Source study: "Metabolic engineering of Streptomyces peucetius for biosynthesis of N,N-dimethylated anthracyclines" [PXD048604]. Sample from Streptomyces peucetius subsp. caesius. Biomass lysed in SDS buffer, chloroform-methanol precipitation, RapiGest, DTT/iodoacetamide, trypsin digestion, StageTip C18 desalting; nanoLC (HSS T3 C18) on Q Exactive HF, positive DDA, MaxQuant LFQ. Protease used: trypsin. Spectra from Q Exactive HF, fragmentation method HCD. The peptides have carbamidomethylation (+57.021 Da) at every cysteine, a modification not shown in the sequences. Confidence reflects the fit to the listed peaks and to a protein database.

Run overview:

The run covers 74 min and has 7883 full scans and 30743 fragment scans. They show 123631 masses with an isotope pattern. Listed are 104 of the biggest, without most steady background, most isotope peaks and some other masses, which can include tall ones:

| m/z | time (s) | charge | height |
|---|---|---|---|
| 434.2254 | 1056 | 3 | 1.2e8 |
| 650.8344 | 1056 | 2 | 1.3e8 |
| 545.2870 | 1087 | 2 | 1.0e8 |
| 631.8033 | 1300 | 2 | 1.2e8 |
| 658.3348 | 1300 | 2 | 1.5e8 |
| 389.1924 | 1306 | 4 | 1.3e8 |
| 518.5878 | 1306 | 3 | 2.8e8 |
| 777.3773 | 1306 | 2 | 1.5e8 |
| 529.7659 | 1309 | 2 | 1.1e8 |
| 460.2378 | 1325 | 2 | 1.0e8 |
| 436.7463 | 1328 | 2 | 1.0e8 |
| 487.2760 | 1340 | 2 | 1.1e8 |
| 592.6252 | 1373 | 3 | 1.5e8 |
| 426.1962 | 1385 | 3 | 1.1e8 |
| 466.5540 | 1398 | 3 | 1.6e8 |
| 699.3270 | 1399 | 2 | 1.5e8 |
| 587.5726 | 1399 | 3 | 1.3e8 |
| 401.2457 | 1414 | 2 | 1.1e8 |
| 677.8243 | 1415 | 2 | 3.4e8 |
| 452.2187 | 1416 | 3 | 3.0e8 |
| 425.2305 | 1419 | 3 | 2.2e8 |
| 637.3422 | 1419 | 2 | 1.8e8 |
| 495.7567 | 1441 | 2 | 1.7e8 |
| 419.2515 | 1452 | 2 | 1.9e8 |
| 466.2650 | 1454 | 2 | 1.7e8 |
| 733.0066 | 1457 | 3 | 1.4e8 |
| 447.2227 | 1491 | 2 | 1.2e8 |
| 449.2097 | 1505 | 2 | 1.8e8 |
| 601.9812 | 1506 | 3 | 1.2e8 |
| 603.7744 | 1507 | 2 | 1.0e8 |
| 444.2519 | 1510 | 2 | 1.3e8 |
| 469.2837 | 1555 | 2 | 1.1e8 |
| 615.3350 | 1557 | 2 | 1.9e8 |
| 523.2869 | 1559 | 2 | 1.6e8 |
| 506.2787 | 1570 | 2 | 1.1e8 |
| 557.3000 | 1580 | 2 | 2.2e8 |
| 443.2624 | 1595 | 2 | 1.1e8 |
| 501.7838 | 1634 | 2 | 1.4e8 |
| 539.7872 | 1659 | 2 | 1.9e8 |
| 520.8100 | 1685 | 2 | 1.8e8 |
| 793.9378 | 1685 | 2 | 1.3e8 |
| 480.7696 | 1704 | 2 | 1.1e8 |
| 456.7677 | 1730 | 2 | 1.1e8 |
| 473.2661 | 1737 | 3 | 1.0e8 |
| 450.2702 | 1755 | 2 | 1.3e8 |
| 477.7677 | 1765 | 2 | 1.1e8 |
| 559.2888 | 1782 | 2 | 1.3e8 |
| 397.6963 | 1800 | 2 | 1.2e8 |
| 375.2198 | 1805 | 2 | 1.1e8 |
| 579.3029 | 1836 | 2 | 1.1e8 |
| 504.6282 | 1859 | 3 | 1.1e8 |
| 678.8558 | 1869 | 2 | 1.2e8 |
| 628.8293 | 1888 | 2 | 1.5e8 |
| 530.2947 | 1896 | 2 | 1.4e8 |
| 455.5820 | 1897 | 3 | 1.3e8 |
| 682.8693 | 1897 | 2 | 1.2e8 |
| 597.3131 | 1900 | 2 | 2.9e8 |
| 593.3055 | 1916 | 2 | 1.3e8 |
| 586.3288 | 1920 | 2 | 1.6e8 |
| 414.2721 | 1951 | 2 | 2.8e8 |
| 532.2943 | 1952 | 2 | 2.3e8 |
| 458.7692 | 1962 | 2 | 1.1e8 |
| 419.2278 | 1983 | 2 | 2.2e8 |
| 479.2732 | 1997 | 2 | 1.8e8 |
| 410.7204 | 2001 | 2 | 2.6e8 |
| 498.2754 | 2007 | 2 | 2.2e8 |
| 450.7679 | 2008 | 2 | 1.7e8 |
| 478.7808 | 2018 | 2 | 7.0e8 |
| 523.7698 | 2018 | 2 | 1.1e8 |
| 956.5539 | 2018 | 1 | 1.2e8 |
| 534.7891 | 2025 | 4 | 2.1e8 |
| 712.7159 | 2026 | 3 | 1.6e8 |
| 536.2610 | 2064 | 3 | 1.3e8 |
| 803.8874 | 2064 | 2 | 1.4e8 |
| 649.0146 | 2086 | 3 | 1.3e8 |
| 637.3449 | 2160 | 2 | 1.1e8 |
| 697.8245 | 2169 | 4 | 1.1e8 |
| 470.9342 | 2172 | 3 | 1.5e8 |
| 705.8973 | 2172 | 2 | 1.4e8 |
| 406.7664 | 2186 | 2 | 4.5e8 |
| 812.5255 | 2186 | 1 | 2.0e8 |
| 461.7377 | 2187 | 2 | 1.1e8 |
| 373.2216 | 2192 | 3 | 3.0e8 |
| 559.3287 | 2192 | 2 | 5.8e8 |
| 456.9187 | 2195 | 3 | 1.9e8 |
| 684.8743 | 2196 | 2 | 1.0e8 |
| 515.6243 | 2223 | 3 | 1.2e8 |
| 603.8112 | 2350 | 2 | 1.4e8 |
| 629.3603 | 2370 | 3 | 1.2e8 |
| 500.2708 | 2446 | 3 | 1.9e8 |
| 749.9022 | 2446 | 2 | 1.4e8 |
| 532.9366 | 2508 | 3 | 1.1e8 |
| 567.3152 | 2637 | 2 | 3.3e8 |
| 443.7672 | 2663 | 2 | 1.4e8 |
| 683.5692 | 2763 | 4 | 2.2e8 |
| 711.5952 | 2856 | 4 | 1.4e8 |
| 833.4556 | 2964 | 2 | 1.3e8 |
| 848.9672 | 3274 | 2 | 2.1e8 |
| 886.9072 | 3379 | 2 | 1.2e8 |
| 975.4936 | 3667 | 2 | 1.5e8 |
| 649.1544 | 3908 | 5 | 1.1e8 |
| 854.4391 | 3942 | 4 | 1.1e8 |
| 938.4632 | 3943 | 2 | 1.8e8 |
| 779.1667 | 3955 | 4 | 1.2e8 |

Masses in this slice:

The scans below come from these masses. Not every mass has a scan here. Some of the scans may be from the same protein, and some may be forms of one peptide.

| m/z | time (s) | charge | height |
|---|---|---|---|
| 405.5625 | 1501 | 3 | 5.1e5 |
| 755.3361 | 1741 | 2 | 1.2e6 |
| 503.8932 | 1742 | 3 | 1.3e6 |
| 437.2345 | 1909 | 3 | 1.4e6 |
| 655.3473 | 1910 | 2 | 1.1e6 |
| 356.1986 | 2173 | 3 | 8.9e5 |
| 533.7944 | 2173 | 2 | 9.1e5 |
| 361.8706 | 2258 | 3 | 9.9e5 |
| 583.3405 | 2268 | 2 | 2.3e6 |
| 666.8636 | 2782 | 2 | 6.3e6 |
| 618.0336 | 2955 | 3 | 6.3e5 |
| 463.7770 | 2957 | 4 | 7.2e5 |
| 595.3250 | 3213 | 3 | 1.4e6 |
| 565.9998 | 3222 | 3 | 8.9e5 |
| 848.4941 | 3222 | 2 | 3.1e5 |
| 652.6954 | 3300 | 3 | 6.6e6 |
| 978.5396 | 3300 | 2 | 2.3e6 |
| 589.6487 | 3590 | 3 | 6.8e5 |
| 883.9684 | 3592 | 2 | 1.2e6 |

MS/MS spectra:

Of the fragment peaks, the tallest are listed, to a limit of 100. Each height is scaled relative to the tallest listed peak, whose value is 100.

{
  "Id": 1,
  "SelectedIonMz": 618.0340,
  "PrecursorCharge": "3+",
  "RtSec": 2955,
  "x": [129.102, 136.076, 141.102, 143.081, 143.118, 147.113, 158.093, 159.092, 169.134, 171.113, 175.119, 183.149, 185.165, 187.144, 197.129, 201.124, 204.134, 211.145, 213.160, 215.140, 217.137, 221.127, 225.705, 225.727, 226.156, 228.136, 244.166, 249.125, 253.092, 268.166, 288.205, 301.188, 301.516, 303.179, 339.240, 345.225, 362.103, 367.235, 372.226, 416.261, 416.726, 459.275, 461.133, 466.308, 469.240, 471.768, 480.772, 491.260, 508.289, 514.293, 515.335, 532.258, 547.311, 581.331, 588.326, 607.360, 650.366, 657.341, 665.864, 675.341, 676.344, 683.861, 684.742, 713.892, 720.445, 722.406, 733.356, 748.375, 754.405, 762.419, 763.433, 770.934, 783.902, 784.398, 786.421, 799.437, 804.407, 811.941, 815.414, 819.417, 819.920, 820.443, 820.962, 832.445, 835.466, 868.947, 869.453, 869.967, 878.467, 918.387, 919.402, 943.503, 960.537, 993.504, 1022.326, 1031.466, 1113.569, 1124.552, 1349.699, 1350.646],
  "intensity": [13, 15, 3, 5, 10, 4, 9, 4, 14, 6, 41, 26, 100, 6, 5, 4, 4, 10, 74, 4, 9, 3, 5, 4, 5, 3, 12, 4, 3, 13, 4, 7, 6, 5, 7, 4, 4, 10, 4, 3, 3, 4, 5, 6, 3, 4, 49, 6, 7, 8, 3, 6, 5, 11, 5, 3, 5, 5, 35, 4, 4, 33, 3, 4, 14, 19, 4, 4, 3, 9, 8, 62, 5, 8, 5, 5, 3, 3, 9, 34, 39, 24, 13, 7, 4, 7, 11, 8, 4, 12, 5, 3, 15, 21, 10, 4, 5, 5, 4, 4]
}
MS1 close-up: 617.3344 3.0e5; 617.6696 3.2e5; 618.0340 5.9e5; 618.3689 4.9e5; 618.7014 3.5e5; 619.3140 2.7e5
Leading candidate: LVVPLGVVDKPFEQRR
How sure: 0.99
Source protein: Type VII secretion protein EccCa (eccCa, A0ABY6ID25)
Identified fragments:
  143.118 int LG-CO
  158.093 y1-NH3
  169.134 int VP-CO
  171.113 int LG
  175.119 y1
  183.149 int PL-CO
  185.165 a2
  197.129 int VP
  211.145 int PL
  213.160 b2
  226.156 int KP
  268.166 int PLG
  367.235 int VPLG
  416.726 y6++
  459.275 y3
  471.768 y7-H2O++
  480.772 y7++
  514.293 y13+++
  547.311 y14+++
  588.326 y4
  665.864 y11++
  713.892 y12-NH3++
  722.406 y12++
  762.419 y13-NH3++
  770.934 y13++
  815.414 y6-NH3
  832.445 y6
  943.503 y7-NH3
  960.537 y7
Likely interfering peptide: IVAAEPRYDDLVYGLR [z=3] - y2 288.205, y3 345.225, y4 508.289, b6 581.331, y5 607.360, y6 720.445, y7 835.466

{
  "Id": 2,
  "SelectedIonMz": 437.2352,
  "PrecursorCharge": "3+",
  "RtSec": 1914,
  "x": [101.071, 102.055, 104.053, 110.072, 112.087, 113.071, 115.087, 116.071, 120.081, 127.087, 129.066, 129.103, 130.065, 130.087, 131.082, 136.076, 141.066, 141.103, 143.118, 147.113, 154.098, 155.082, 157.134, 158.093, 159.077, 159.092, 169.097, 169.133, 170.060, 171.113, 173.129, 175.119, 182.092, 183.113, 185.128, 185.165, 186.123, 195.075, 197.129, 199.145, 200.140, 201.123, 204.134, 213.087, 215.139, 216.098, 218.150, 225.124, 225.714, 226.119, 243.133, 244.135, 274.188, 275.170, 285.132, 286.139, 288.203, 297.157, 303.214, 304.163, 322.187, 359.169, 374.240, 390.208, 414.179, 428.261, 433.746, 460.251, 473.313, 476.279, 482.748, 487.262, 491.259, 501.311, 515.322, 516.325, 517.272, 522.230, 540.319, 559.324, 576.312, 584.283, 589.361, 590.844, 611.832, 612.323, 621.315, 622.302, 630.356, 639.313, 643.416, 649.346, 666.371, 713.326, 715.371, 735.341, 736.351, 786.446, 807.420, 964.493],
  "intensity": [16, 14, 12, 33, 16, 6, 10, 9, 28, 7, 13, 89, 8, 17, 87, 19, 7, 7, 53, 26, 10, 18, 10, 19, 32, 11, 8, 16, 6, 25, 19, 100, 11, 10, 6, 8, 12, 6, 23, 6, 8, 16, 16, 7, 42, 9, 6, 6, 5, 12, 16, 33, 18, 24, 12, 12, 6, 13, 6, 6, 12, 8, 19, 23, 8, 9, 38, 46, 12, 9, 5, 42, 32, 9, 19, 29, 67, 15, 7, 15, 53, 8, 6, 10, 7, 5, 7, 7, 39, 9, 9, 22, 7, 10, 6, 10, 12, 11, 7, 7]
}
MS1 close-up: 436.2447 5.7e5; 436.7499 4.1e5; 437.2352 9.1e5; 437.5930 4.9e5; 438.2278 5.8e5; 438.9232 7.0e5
Leading candidate: SAGIDSIATYRR
How sure: 0.99
Source protein: Type VII secretion protein EccCa (eccCa, A0ABY6ID25)
Identified fragments:
  112.087 Imm-R-NH3
  131.082 a2
  136.076 Imm-Y
  141.066 b2-H2O
  158.093 y1-NH3
  159.077 b2
  175.119 y1
  216.098 b3
  286.139 int GID
  433.746 y7++
  482.748 y8-NH3++
  491.259 y8++
  576.312 y10++
  611.832 y11++
  649.346 y5-NH3
  666.371 y5
  715.371 b8
  964.493 y8-NH3
Likely interfering peptide: SRDYVNVVVAGK [z=3] - y1 147.113, y2 204.134, y3 275.170, b3 359.169, y4 374.240, b4 522.230, b6 735.341

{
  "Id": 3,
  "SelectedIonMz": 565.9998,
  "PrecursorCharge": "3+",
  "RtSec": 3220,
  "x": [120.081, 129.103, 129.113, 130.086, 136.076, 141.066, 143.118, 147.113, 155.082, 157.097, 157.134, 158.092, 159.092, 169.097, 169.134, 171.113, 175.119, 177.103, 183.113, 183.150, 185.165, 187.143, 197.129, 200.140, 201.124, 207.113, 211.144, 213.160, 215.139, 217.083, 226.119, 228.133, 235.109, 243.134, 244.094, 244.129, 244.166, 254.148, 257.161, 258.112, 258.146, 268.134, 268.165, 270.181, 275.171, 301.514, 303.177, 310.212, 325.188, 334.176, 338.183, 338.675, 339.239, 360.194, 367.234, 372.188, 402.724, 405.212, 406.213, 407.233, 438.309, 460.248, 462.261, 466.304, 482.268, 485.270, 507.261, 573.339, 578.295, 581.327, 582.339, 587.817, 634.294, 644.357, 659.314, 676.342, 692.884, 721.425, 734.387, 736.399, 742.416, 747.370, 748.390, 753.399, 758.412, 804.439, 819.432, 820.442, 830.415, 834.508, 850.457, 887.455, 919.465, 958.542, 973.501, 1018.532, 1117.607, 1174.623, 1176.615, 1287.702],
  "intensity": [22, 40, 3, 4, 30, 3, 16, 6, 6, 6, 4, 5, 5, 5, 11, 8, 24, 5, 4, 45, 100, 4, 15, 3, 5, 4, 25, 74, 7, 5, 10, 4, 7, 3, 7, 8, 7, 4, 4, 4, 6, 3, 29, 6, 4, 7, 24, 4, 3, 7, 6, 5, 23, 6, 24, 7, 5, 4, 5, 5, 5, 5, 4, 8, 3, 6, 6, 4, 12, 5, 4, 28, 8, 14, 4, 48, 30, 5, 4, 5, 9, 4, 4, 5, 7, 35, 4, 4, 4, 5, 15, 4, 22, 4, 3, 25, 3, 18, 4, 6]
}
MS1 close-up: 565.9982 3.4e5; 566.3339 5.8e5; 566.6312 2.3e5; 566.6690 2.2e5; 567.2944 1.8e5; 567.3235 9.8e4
Compared with scan 1, the neutral mass is about 156.10 Da lighter. Recurring here: that scan's b2 and y1. Shifted by that mass, divided by the ion's charge: scan 1's y3 to 303.177 (y2 here), y6 to 676.342 (y5 here), y6++ to 338.675 (y5++ here), y7 to 804.439 (y6 here), y7++ to 402.724 (y6++ here).
Leading candidate: LVVPLGVVDKPFEQR
How sure: 0.99
Source protein: Type VII secretion protein EccCa (eccCa, A0ABY6ID25)
Identified fragments:
  120.081 Imm-F
  129.103 int GV-CO
  129.113 Imm-R
  143.118 int LG-CO
  157.097 int GV
  158.092 y1-NH3
  169.134 int VP-CO
  171.113 int LG
  175.119 y1
  183.150 int PL-CO
  185.165 a2
  197.129 int VP
  211.144 int PL
  213.160 b2
  244.129 int DK
  268.165 int PLG
  270.181 int LGV
  303.177 y2
  310.212 int VPL
  338.675 y5++
  367.234 int VPLG
  402.724 y6++
  462.261 y12+++
  466.304 int PLGVV
  581.327 int PLGVVD
  587.817 y10++
  644.357 y11++
  659.314 y5-NH3
  676.342 y5
  692.884 y12++
  742.416 y13++
  804.439 y6
  919.465 y7
  1018.532 y8
  1117.607 y9
  1174.623 y10
  1287.702 y11

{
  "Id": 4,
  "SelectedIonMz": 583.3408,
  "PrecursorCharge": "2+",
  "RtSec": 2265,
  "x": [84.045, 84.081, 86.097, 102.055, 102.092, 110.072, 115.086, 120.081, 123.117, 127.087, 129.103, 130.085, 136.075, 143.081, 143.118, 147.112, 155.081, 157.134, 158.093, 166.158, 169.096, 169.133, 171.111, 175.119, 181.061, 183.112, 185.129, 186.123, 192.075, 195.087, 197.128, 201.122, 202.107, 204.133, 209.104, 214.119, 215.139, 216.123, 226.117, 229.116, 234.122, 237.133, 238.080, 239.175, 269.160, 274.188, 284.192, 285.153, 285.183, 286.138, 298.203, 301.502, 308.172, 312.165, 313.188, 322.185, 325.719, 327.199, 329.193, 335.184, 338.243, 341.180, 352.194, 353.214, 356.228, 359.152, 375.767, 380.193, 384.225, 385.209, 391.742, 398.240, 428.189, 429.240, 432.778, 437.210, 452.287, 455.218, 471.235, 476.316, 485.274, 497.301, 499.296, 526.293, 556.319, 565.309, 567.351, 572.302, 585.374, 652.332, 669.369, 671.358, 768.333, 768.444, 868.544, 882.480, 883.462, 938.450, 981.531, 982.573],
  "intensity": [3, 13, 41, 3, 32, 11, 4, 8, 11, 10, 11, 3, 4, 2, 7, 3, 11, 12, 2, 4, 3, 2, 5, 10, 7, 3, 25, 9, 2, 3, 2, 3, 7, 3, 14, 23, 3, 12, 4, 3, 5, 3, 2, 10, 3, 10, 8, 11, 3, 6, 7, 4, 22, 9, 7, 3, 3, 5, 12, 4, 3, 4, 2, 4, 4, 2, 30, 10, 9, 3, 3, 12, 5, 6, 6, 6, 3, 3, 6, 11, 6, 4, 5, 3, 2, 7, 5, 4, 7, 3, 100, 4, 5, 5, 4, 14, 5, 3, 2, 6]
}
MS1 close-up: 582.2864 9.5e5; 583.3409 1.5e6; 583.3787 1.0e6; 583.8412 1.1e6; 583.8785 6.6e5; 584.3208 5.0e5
Leading candidate: IAVNVPSGVPGR
How sure: 0.99
Source protein: Type VII secretion protein EccCa (eccCa, A0ABY6ID25)
Identified fragments:
  86.097 Imm-L/I
  157.134 a2
  158.093 y1-NH3
  175.119 y1
  185.129 b2
  284.192 b3
  312.165 y3-NH3
  313.188 int VNV
  329.193 y3
  335.184 y7++
  341.180 int VPSG
  384.225 int AVNV
  398.240 b4
  485.274 y5
  497.301 b5
  652.332 y7-NH3
  669.369 y7
  768.444 y8
  882.480 y9
  981.531 y10

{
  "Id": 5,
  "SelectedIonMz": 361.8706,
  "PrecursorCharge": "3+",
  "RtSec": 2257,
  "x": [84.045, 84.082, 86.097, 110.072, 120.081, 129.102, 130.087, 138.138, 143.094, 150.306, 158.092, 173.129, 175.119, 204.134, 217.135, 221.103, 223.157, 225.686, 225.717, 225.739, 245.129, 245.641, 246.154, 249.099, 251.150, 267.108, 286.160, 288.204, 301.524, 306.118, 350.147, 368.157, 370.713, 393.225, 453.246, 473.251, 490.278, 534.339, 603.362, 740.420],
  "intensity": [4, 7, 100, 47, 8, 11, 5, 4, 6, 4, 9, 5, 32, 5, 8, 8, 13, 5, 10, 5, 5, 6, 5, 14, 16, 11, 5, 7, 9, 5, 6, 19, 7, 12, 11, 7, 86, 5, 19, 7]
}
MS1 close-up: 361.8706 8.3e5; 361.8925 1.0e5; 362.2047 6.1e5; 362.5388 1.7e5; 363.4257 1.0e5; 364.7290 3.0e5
Leading candidate: LTEHLPFAR
How sure: 0.99
Source protein: Type VII secretion protein EccCa (eccCa, A0ABY6ID25)
Identified fragments:
  84.045 Imm-E-H2O
  86.097 Imm-L/I
  110.072 Imm-H
  120.081 Imm-F
  158.092 y1-NH3
  175.119 y1
  217.135 int PF-CO
  223.157 int HL-CO
  245.129 int PF
  245.641 y4++
  246.154 y2
  249.099 int EH-H2O
  251.150 int HL
  267.108 int EH
  350.147 int TEH-H2O
  368.157 int TEH
  370.713 y6++
  393.225 y3
  473.251 y4-NH3
  490.278 y4
  603.362 y5
  740.420 y6

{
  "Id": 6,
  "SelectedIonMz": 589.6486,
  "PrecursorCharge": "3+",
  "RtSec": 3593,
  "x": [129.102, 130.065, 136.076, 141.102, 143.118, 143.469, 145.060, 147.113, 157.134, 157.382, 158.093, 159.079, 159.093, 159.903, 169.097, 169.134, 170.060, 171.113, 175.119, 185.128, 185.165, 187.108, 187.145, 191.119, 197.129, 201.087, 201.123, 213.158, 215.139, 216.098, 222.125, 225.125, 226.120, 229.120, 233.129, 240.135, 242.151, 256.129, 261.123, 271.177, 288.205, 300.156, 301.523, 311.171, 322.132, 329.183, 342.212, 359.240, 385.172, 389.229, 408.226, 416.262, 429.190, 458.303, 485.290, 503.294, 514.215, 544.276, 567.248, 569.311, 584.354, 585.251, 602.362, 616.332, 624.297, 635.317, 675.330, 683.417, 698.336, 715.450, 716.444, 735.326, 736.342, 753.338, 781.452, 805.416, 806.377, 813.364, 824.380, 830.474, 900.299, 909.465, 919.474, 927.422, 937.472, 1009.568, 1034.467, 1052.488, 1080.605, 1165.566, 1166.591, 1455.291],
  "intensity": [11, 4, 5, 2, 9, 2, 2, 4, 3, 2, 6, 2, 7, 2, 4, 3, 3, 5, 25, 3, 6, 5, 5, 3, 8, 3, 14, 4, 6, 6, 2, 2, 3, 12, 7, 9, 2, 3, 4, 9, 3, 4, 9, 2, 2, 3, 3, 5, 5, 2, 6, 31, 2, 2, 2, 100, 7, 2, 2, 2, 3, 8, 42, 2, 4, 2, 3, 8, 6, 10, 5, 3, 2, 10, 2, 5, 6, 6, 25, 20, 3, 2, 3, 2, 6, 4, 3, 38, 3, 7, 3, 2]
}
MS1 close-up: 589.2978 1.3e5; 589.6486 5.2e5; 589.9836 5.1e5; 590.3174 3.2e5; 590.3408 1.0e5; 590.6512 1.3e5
Leading candidate: [Gln->pyro-Glu]-QKPASEEAIDLVSGALR
How sure: 0.99
Identified fragments:
  145.060 int SG
  157.134 int AI-CO
  158.093 y1-NH3
  169.097 b3++
  175.119 y1
  185.128 int AI
  185.165 int LV-CO
  187.108 int VS
  201.087 int EA
  201.123 int ID-CO
  213.158 int LV
  216.098 int SGA
  222.125 b2-H2O
  229.120 int ID
  240.135 b2
  242.151 int GAL
  256.129 int PAS
  271.177 y2-NH3
  288.205 y2
  300.156 int AID
  329.183 int SGAL
  342.212 y3-NH3
  359.240 y3
  385.172 int PASE
  408.226 b4
  416.262 y4
  503.294 y5
  514.215 int PASEE
  584.354 y6-H2O
  585.251 int PASEEA
  602.362 y6
  624.297 b6
  715.450 y7
  735.326 b7-H2O
  753.338 b7
  824.380 b8
  830.474 y8
  909.465 a9
  937.472 b9
  1052.488 b10
  1165.566 b11

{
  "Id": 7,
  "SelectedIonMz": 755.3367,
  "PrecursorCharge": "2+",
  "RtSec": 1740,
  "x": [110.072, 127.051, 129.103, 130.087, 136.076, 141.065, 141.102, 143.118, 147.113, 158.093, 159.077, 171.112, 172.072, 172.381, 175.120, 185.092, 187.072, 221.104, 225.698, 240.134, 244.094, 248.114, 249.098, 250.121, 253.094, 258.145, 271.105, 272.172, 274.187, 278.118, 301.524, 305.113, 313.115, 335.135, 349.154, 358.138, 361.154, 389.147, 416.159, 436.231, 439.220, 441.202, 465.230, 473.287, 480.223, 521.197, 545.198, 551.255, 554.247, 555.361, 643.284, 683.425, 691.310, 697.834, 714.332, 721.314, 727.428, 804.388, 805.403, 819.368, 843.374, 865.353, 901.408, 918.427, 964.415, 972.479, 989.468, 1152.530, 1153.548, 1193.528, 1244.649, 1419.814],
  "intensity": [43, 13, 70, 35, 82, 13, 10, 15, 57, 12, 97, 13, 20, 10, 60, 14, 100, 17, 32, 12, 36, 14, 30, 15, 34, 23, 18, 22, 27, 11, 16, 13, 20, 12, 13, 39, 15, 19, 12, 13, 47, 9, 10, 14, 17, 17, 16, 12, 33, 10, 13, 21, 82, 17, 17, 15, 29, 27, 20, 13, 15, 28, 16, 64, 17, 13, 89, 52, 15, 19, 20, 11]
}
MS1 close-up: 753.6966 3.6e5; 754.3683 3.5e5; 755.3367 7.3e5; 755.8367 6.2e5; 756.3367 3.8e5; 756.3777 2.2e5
Leading candidate: DAGNYANIHDYEK
How sure: 0.99
Source protein: Type VII secretion protein EccCa (eccCa, A0ABY6ID25)
Identified fragments:
  110.072 Imm-H
  129.103 y1-H2O
  130.087 y1-NH3
  136.076 Imm-Y
  147.113 y1
  159.077 a2
  172.072 int GN
  187.072 b2
  244.094 b3
  253.094 int HD
  258.145 y2-H2O
  335.135 int GNY
  349.154 int NYA
  358.138 b4
  416.159 int HDY
  436.231 int ANIH
  439.220 y3
  480.223 int NIHD
  521.197 b5
  545.198 int HDYE
  554.247 y4
  691.310 y5
  804.388 y6
  819.368 b8
  901.408 y7-NH3
  918.427 y7
  989.468 y8
  1152.530 y9

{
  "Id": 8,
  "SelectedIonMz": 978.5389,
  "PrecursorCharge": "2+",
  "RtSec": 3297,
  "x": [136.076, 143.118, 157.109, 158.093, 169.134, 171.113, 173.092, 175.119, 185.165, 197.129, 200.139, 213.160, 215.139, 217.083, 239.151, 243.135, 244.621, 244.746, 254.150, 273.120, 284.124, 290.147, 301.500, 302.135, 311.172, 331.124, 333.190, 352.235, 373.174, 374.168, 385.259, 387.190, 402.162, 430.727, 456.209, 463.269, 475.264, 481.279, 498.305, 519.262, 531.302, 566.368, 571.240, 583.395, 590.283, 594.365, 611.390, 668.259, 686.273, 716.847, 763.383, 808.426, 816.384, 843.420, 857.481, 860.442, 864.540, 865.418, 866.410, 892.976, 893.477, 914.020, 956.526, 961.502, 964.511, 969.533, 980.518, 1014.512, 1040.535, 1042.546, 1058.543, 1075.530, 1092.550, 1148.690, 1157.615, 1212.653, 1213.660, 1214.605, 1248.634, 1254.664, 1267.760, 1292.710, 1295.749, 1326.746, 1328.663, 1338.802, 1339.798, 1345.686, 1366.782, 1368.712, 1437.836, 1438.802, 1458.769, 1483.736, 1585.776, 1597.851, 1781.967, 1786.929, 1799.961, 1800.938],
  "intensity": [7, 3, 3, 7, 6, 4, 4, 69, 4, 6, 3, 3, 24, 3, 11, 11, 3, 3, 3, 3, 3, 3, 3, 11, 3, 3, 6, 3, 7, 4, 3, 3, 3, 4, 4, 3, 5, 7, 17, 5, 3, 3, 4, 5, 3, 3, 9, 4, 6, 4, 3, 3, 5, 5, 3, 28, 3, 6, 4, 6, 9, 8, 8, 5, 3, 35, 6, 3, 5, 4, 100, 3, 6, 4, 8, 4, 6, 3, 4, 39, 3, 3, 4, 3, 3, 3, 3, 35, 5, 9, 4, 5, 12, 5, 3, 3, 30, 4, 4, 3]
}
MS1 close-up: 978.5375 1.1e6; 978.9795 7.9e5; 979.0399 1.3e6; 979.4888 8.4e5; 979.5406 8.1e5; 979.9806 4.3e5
Leading candidate: EIVRLPGVNLGFAAQTDR
How sure: 0.99
Identified fragments:
  143.118 int LG-CO
  157.109 y1-H2O
  158.093 y1-NH3
  171.113 int LG
  175.119 y1
  185.165 int IV-CO
  213.160 int IV
  215.139 a2
  217.083 int TD
  243.135 b2
  254.150 int PGV
  273.120 y2-NH3
  290.147 y2
  374.168 y3-NH3
  481.279 b4-NH3
  498.305 b4
  519.262 y4
  583.395 a5
  590.283 y5
  594.365 b5-NH3
  611.390 b5
  857.481 y16++
  864.540 b8
  865.418 y8
  914.020 y17++
  969.533 parent-H2O++
  1075.530 y10-NH3
  1092.550 y10
  1148.690 b11
  1248.634 y12
  1267.760 a12
  1295.749 b12
  1328.663 y13-NH3
  1338.802 a13
  1339.798 a13 iso1
  1345.686 y13
  1366.782 b13
  1437.836 b14
  1458.769 y14
  1597.851 y15-NH3
  1781.967 b17
Likely interfering peptide: SDVATDNPVPTPPFWGTR [z=2] - b3 302.135, y3 333.190, b4 373.174, y7 860.442, y9 1058.543, y10 1157.615, y11 1254.664, y12 1368.712, y13 1483.736

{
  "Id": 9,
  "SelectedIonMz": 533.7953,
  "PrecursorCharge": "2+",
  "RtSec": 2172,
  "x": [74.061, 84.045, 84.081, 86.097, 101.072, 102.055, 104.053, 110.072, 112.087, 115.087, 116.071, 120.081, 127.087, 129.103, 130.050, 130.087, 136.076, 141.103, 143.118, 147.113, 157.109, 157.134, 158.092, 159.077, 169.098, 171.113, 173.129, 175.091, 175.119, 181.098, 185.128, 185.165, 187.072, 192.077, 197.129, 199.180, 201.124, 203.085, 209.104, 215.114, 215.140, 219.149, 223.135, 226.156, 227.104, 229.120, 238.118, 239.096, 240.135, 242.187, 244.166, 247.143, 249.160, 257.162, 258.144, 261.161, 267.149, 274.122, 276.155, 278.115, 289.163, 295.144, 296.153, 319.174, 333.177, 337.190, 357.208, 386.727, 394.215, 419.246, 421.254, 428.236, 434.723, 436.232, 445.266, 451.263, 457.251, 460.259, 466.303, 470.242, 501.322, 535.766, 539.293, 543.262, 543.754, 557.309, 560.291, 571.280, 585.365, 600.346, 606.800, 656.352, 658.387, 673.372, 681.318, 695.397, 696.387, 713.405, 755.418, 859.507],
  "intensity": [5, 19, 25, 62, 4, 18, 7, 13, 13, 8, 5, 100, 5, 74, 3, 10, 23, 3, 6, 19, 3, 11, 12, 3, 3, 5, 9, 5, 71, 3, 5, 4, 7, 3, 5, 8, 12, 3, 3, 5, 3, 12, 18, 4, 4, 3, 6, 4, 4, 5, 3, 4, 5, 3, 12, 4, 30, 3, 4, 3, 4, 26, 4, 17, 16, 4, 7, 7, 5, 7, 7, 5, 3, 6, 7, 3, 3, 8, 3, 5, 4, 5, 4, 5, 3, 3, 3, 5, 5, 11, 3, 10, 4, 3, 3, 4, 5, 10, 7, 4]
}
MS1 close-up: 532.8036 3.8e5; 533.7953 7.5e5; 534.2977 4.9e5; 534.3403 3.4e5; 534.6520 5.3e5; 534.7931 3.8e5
Leading candidate: FFVIDNRR
How sure: 0.90
Source protein: Type VII secretion protein EccCa (eccCa, A0ABY6ID25)
Identified fragments:
  86.097 Imm-L/I
  112.087 Imm-R-NH3
  120.081 Imm-F
  157.109 y1-H2O
  158.092 y1-NH3
  175.119 y1
  267.149 a2
  295.144 b2
  337.190 y5++
  386.727 y6++
  394.215 b3
  428.236 y3-NH3
  445.266 y3
  460.259 y7++
  543.262 y4-NH3
  560.291 y4
  656.352 y5-NH3
  673.372 y5
  755.418 y6-NH3

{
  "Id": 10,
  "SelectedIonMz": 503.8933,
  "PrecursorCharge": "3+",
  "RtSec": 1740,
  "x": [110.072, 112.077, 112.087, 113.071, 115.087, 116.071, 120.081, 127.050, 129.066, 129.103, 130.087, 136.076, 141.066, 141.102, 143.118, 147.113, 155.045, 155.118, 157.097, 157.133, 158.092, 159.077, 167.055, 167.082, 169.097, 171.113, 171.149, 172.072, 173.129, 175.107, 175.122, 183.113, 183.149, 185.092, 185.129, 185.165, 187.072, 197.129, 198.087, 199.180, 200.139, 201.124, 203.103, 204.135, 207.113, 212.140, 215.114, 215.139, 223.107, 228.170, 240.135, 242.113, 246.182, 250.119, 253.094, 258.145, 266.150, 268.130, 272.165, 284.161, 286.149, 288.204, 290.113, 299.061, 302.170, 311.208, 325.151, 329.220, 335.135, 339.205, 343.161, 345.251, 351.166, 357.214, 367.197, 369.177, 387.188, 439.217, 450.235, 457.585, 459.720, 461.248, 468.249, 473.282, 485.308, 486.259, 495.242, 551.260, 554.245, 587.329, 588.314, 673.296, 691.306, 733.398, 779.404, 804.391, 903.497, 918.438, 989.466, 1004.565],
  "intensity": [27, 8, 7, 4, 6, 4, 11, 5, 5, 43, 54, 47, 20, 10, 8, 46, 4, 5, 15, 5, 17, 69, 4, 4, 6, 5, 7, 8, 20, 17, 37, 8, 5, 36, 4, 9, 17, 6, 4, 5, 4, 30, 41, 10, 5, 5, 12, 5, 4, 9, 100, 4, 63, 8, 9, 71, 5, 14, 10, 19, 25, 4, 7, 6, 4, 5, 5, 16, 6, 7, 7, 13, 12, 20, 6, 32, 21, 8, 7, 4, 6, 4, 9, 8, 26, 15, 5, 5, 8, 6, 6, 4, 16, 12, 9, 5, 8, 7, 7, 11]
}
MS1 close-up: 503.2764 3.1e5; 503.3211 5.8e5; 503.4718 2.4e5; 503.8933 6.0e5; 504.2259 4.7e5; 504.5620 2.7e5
The same neutral mass as scan 7, in a different charge state and at about the same time. Recurring here: scan 7's b2, y1, y3, y4, y5, y6, y7 and y8.
Leading candidate: DAGNYANIHDYEK
How sure: 0.99
Source protein: Type VII secretion protein EccCa (eccCa, A0ABY6ID25)
Identified fragments:
  110.072 Imm-H
  129.103 y1-H2O
  130.087 y1-NH3
  136.076 Imm-Y
  147.113 y1
  159.077 a2
  187.072 b2
  258.145 y2-H2O
  335.135 int GNY
  439.217 y3
  459.720 y7++
  495.242 y8++
  554.245 y4
  673.296 y5-H2O
  691.306 y5
  804.391 y6
  918.438 y7
  989.466 y8

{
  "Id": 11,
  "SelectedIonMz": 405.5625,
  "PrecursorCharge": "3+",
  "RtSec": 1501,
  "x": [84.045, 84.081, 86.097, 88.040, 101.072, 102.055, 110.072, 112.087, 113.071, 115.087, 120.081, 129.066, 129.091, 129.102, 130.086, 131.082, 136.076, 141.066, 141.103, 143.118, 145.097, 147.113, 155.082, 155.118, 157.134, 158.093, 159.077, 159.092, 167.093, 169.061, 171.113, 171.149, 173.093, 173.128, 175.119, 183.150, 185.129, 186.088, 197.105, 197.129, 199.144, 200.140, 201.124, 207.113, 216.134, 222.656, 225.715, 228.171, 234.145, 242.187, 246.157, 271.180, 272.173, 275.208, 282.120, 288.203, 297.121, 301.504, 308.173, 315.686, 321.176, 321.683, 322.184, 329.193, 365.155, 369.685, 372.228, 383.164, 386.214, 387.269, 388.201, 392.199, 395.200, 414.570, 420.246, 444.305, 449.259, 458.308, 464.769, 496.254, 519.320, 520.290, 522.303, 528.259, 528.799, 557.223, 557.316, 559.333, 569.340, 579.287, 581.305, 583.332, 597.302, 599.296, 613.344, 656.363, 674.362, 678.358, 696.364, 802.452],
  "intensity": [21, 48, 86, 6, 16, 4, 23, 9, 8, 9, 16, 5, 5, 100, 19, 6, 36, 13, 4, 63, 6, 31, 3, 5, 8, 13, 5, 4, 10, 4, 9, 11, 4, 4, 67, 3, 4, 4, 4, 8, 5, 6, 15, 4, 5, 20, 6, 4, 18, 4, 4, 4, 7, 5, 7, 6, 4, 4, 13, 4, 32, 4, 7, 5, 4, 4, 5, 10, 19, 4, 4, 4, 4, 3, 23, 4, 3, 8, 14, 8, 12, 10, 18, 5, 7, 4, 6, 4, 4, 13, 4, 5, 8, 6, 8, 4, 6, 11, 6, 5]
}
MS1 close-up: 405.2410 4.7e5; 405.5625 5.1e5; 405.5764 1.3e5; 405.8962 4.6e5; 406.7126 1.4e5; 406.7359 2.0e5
Leading candidate: GTQGQLADLRR
How sure: 0.80
Source protein: Type VII secretion protein EccCa (eccCa, A0ABY6ID25), if the peptide is right
Identified fragments:
  84.045 Imm-Q-NH3
  86.097 Imm-L/I
  88.040 Imm-D
  101.072 Imm-Q
  112.087 Imm-R-NH3
  131.082 a2
  141.066 b2-H2O
  158.093 y1-NH3
  159.077 b2
  175.119 y1
  222.656 y3++
  315.686 y5++
  372.228 y6++
  444.305 y3
  464.769 y8++
  520.290 y9-NH3++
  528.799 y9++
  559.333 y4
  613.344 y5-NH3

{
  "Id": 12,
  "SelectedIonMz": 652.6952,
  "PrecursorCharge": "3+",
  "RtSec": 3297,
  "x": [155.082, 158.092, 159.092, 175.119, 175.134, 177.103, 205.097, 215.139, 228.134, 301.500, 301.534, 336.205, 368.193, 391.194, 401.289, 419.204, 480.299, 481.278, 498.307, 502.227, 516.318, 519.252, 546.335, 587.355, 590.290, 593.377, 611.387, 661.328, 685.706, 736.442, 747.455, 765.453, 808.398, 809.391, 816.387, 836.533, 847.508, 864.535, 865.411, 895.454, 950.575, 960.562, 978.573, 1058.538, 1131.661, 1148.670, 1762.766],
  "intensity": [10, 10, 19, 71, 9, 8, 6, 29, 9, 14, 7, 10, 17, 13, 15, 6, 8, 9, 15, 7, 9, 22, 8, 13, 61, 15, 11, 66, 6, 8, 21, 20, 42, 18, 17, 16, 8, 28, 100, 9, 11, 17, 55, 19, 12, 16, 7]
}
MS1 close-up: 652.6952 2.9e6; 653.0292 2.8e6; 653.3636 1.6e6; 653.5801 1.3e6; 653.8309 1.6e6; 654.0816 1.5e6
Same neutral mass as scan 8, at another charge and at about the same time. The peaks in common include that scan's b4, b5, b8, b11, y1, y4, y5 and y8.
Leading candidate: EIVRLPGVNLGFAAQTDR
How sure: 0.99
Identified fragments:
  155.082 int PG
  158.092 y1-NH3
  175.119 y1
  177.103 int GF-CO
  205.097 int GF
  215.139 a2
  228.134 int NL
  368.193 int PGVN
  391.194 y3
  480.299 b4-H2O
  481.278 b4-NH3
  498.307 b4
  502.227 y4-NH3
  519.252 y4
  546.335 b10++
  590.290 y5
  593.377 b5-H2O
  611.387 b5
  661.328 y6
  747.455 b7-H2O
  765.453 b7
  808.398 y7
  836.533 a8
  847.508 b8-NH3
  864.535 b8
  865.411 y8
  950.575 a9
  960.562 b9-H2O
  978.573 b9
  1131.661 b11-NH3
  1148.670 b11
Likely interfering peptide: VVHETLTDWFDRNPNEAADIIR [z=4] - b3 336.205, y3 401.289, y4 516.318, y5 587.355, b8 895.454

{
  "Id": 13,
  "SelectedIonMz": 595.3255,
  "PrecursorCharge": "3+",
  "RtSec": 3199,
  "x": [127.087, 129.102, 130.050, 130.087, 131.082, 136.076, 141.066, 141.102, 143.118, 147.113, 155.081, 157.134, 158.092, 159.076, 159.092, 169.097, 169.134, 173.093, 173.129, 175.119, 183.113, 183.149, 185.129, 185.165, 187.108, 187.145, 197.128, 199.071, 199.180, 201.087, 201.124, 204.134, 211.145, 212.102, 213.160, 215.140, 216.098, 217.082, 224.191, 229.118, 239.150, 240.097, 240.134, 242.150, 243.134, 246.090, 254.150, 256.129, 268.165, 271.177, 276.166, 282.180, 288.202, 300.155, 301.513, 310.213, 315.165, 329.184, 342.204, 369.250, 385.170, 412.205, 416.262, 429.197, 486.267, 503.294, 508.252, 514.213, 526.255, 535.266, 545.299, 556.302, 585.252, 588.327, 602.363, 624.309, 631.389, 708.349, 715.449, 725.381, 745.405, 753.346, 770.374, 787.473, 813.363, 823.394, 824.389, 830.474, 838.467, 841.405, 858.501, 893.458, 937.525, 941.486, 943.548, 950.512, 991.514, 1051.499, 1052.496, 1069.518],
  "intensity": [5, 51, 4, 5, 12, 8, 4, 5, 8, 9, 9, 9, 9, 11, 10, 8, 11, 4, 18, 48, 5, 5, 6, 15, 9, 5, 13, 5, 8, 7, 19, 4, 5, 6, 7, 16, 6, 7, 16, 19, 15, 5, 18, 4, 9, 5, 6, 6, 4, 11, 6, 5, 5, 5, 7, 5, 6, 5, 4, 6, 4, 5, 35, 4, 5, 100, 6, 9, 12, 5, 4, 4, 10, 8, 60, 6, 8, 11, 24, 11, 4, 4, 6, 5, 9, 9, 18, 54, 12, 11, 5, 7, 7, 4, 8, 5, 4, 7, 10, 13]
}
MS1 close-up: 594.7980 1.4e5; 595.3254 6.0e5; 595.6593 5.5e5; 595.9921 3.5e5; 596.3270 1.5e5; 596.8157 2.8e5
Against scan 6, the neutral mass is about 17.03 Da heavier. Shared peaks include that scan's y1, y2, y4, y5, y6, y7 and y8. Shifted by that mass: that scan's b7 to 770.374, b8 to 841.405, b10 to 1069.518.
Leading candidate: QKPASEEAIDLVSGALR
How sure: 0.99
Identified fragments:
  131.082 int AS-CO
  141.066 int AS-H2O
  157.134 int AI-CO
  158.092 y1-NH3
  159.076 int AS
  169.097 b3-NH3++
  173.093 int EA-CO
  175.119 y1
  185.129 int AI
  185.165 int LV-CO
  187.108 int VS
  199.071 int SE-H2O
  201.087 int EA
  201.124 int ID-CO
  213.160 int LV
  216.098 int SGA
  217.082 int SE
  229.118 int ID
  239.150 b2-H2O
  240.134 b2-NH3
  242.150 int GAL
  256.129 int PAS
  271.177 y2-NH3
  288.202 y2
  300.155 int AID
  315.165 int VSGA
  329.184 int SGAL
  342.204 int IDL
  385.170 int PASE
  412.205 b8-H2O++
  416.262 y4
  429.197 int EAID
  486.267 y5-NH3
  503.294 y5
  514.213 int PASEE
  526.255 b10-H2O++
  535.266 b10++
  585.252 int PASEEA
  602.363 y6
  715.449 y7
  753.346 b7-NH3
  770.374 b7
  823.394 b8-H2O
  830.474 y8
  841.405 b8
  1051.499 b10-H2O
  1052.496 b10-NH3
  1069.518 b10

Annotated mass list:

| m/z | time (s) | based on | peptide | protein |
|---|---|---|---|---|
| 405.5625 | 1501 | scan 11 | GTQGQLADLRR (uncertain) | eccCa, if the peptide is right |
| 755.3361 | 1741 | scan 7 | DAGNYANIHDYEK | eccCa |
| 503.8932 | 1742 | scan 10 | DAGNYANIHDYEK | eccCa |
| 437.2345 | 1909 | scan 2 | SAGIDSIATYRR | eccCa |
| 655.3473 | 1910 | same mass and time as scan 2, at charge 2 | SAGIDSIATYRR | eccCa |
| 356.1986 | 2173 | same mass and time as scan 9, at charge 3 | FFVIDNRR | eccCa |
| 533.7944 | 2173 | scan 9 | FFVIDNRR | eccCa |
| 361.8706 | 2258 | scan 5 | LTEHLPFAR | eccCa |
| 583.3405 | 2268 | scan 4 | IAVNVPSGVPGR | eccCa |
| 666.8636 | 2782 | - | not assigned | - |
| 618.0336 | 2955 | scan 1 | LVVPLGVVDKPFEQRR | eccCa |
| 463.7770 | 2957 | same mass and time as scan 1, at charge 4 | LVVPLGVVDKPFEQRR | eccCa |
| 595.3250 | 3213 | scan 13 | QKPASEEAIDLVSGALR | - |
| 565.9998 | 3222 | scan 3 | LVVPLGVVDKPFEQR | eccCa |
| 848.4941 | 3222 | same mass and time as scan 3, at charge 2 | LVVPLGVVDKPFEQR | eccCa |
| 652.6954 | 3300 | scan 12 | EIVRLPGVNLGFAAQTDR | - |
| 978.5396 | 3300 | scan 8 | EIVRLPGVNLGFAAQTDR | - |
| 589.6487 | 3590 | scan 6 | [Gln->pyro-Glu]-QKPASEEAIDLVSGALR | - |
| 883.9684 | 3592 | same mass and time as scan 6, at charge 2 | [Gln->pyro-Glu]-QKPASEEAIDLVSGALR | - |

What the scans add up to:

- Scans 1, 2, 3, 4, 5, 7, 9 and 10: 7 peptides of Type VII secretion protein EccCa (eccCa, A0ABY6ID25). These scans cover residues 555-567, 800-815, 912-923, 1013-1024, 1149-1156 and 1234-1242 of its 1322 residues. Scan 11 may belong here too.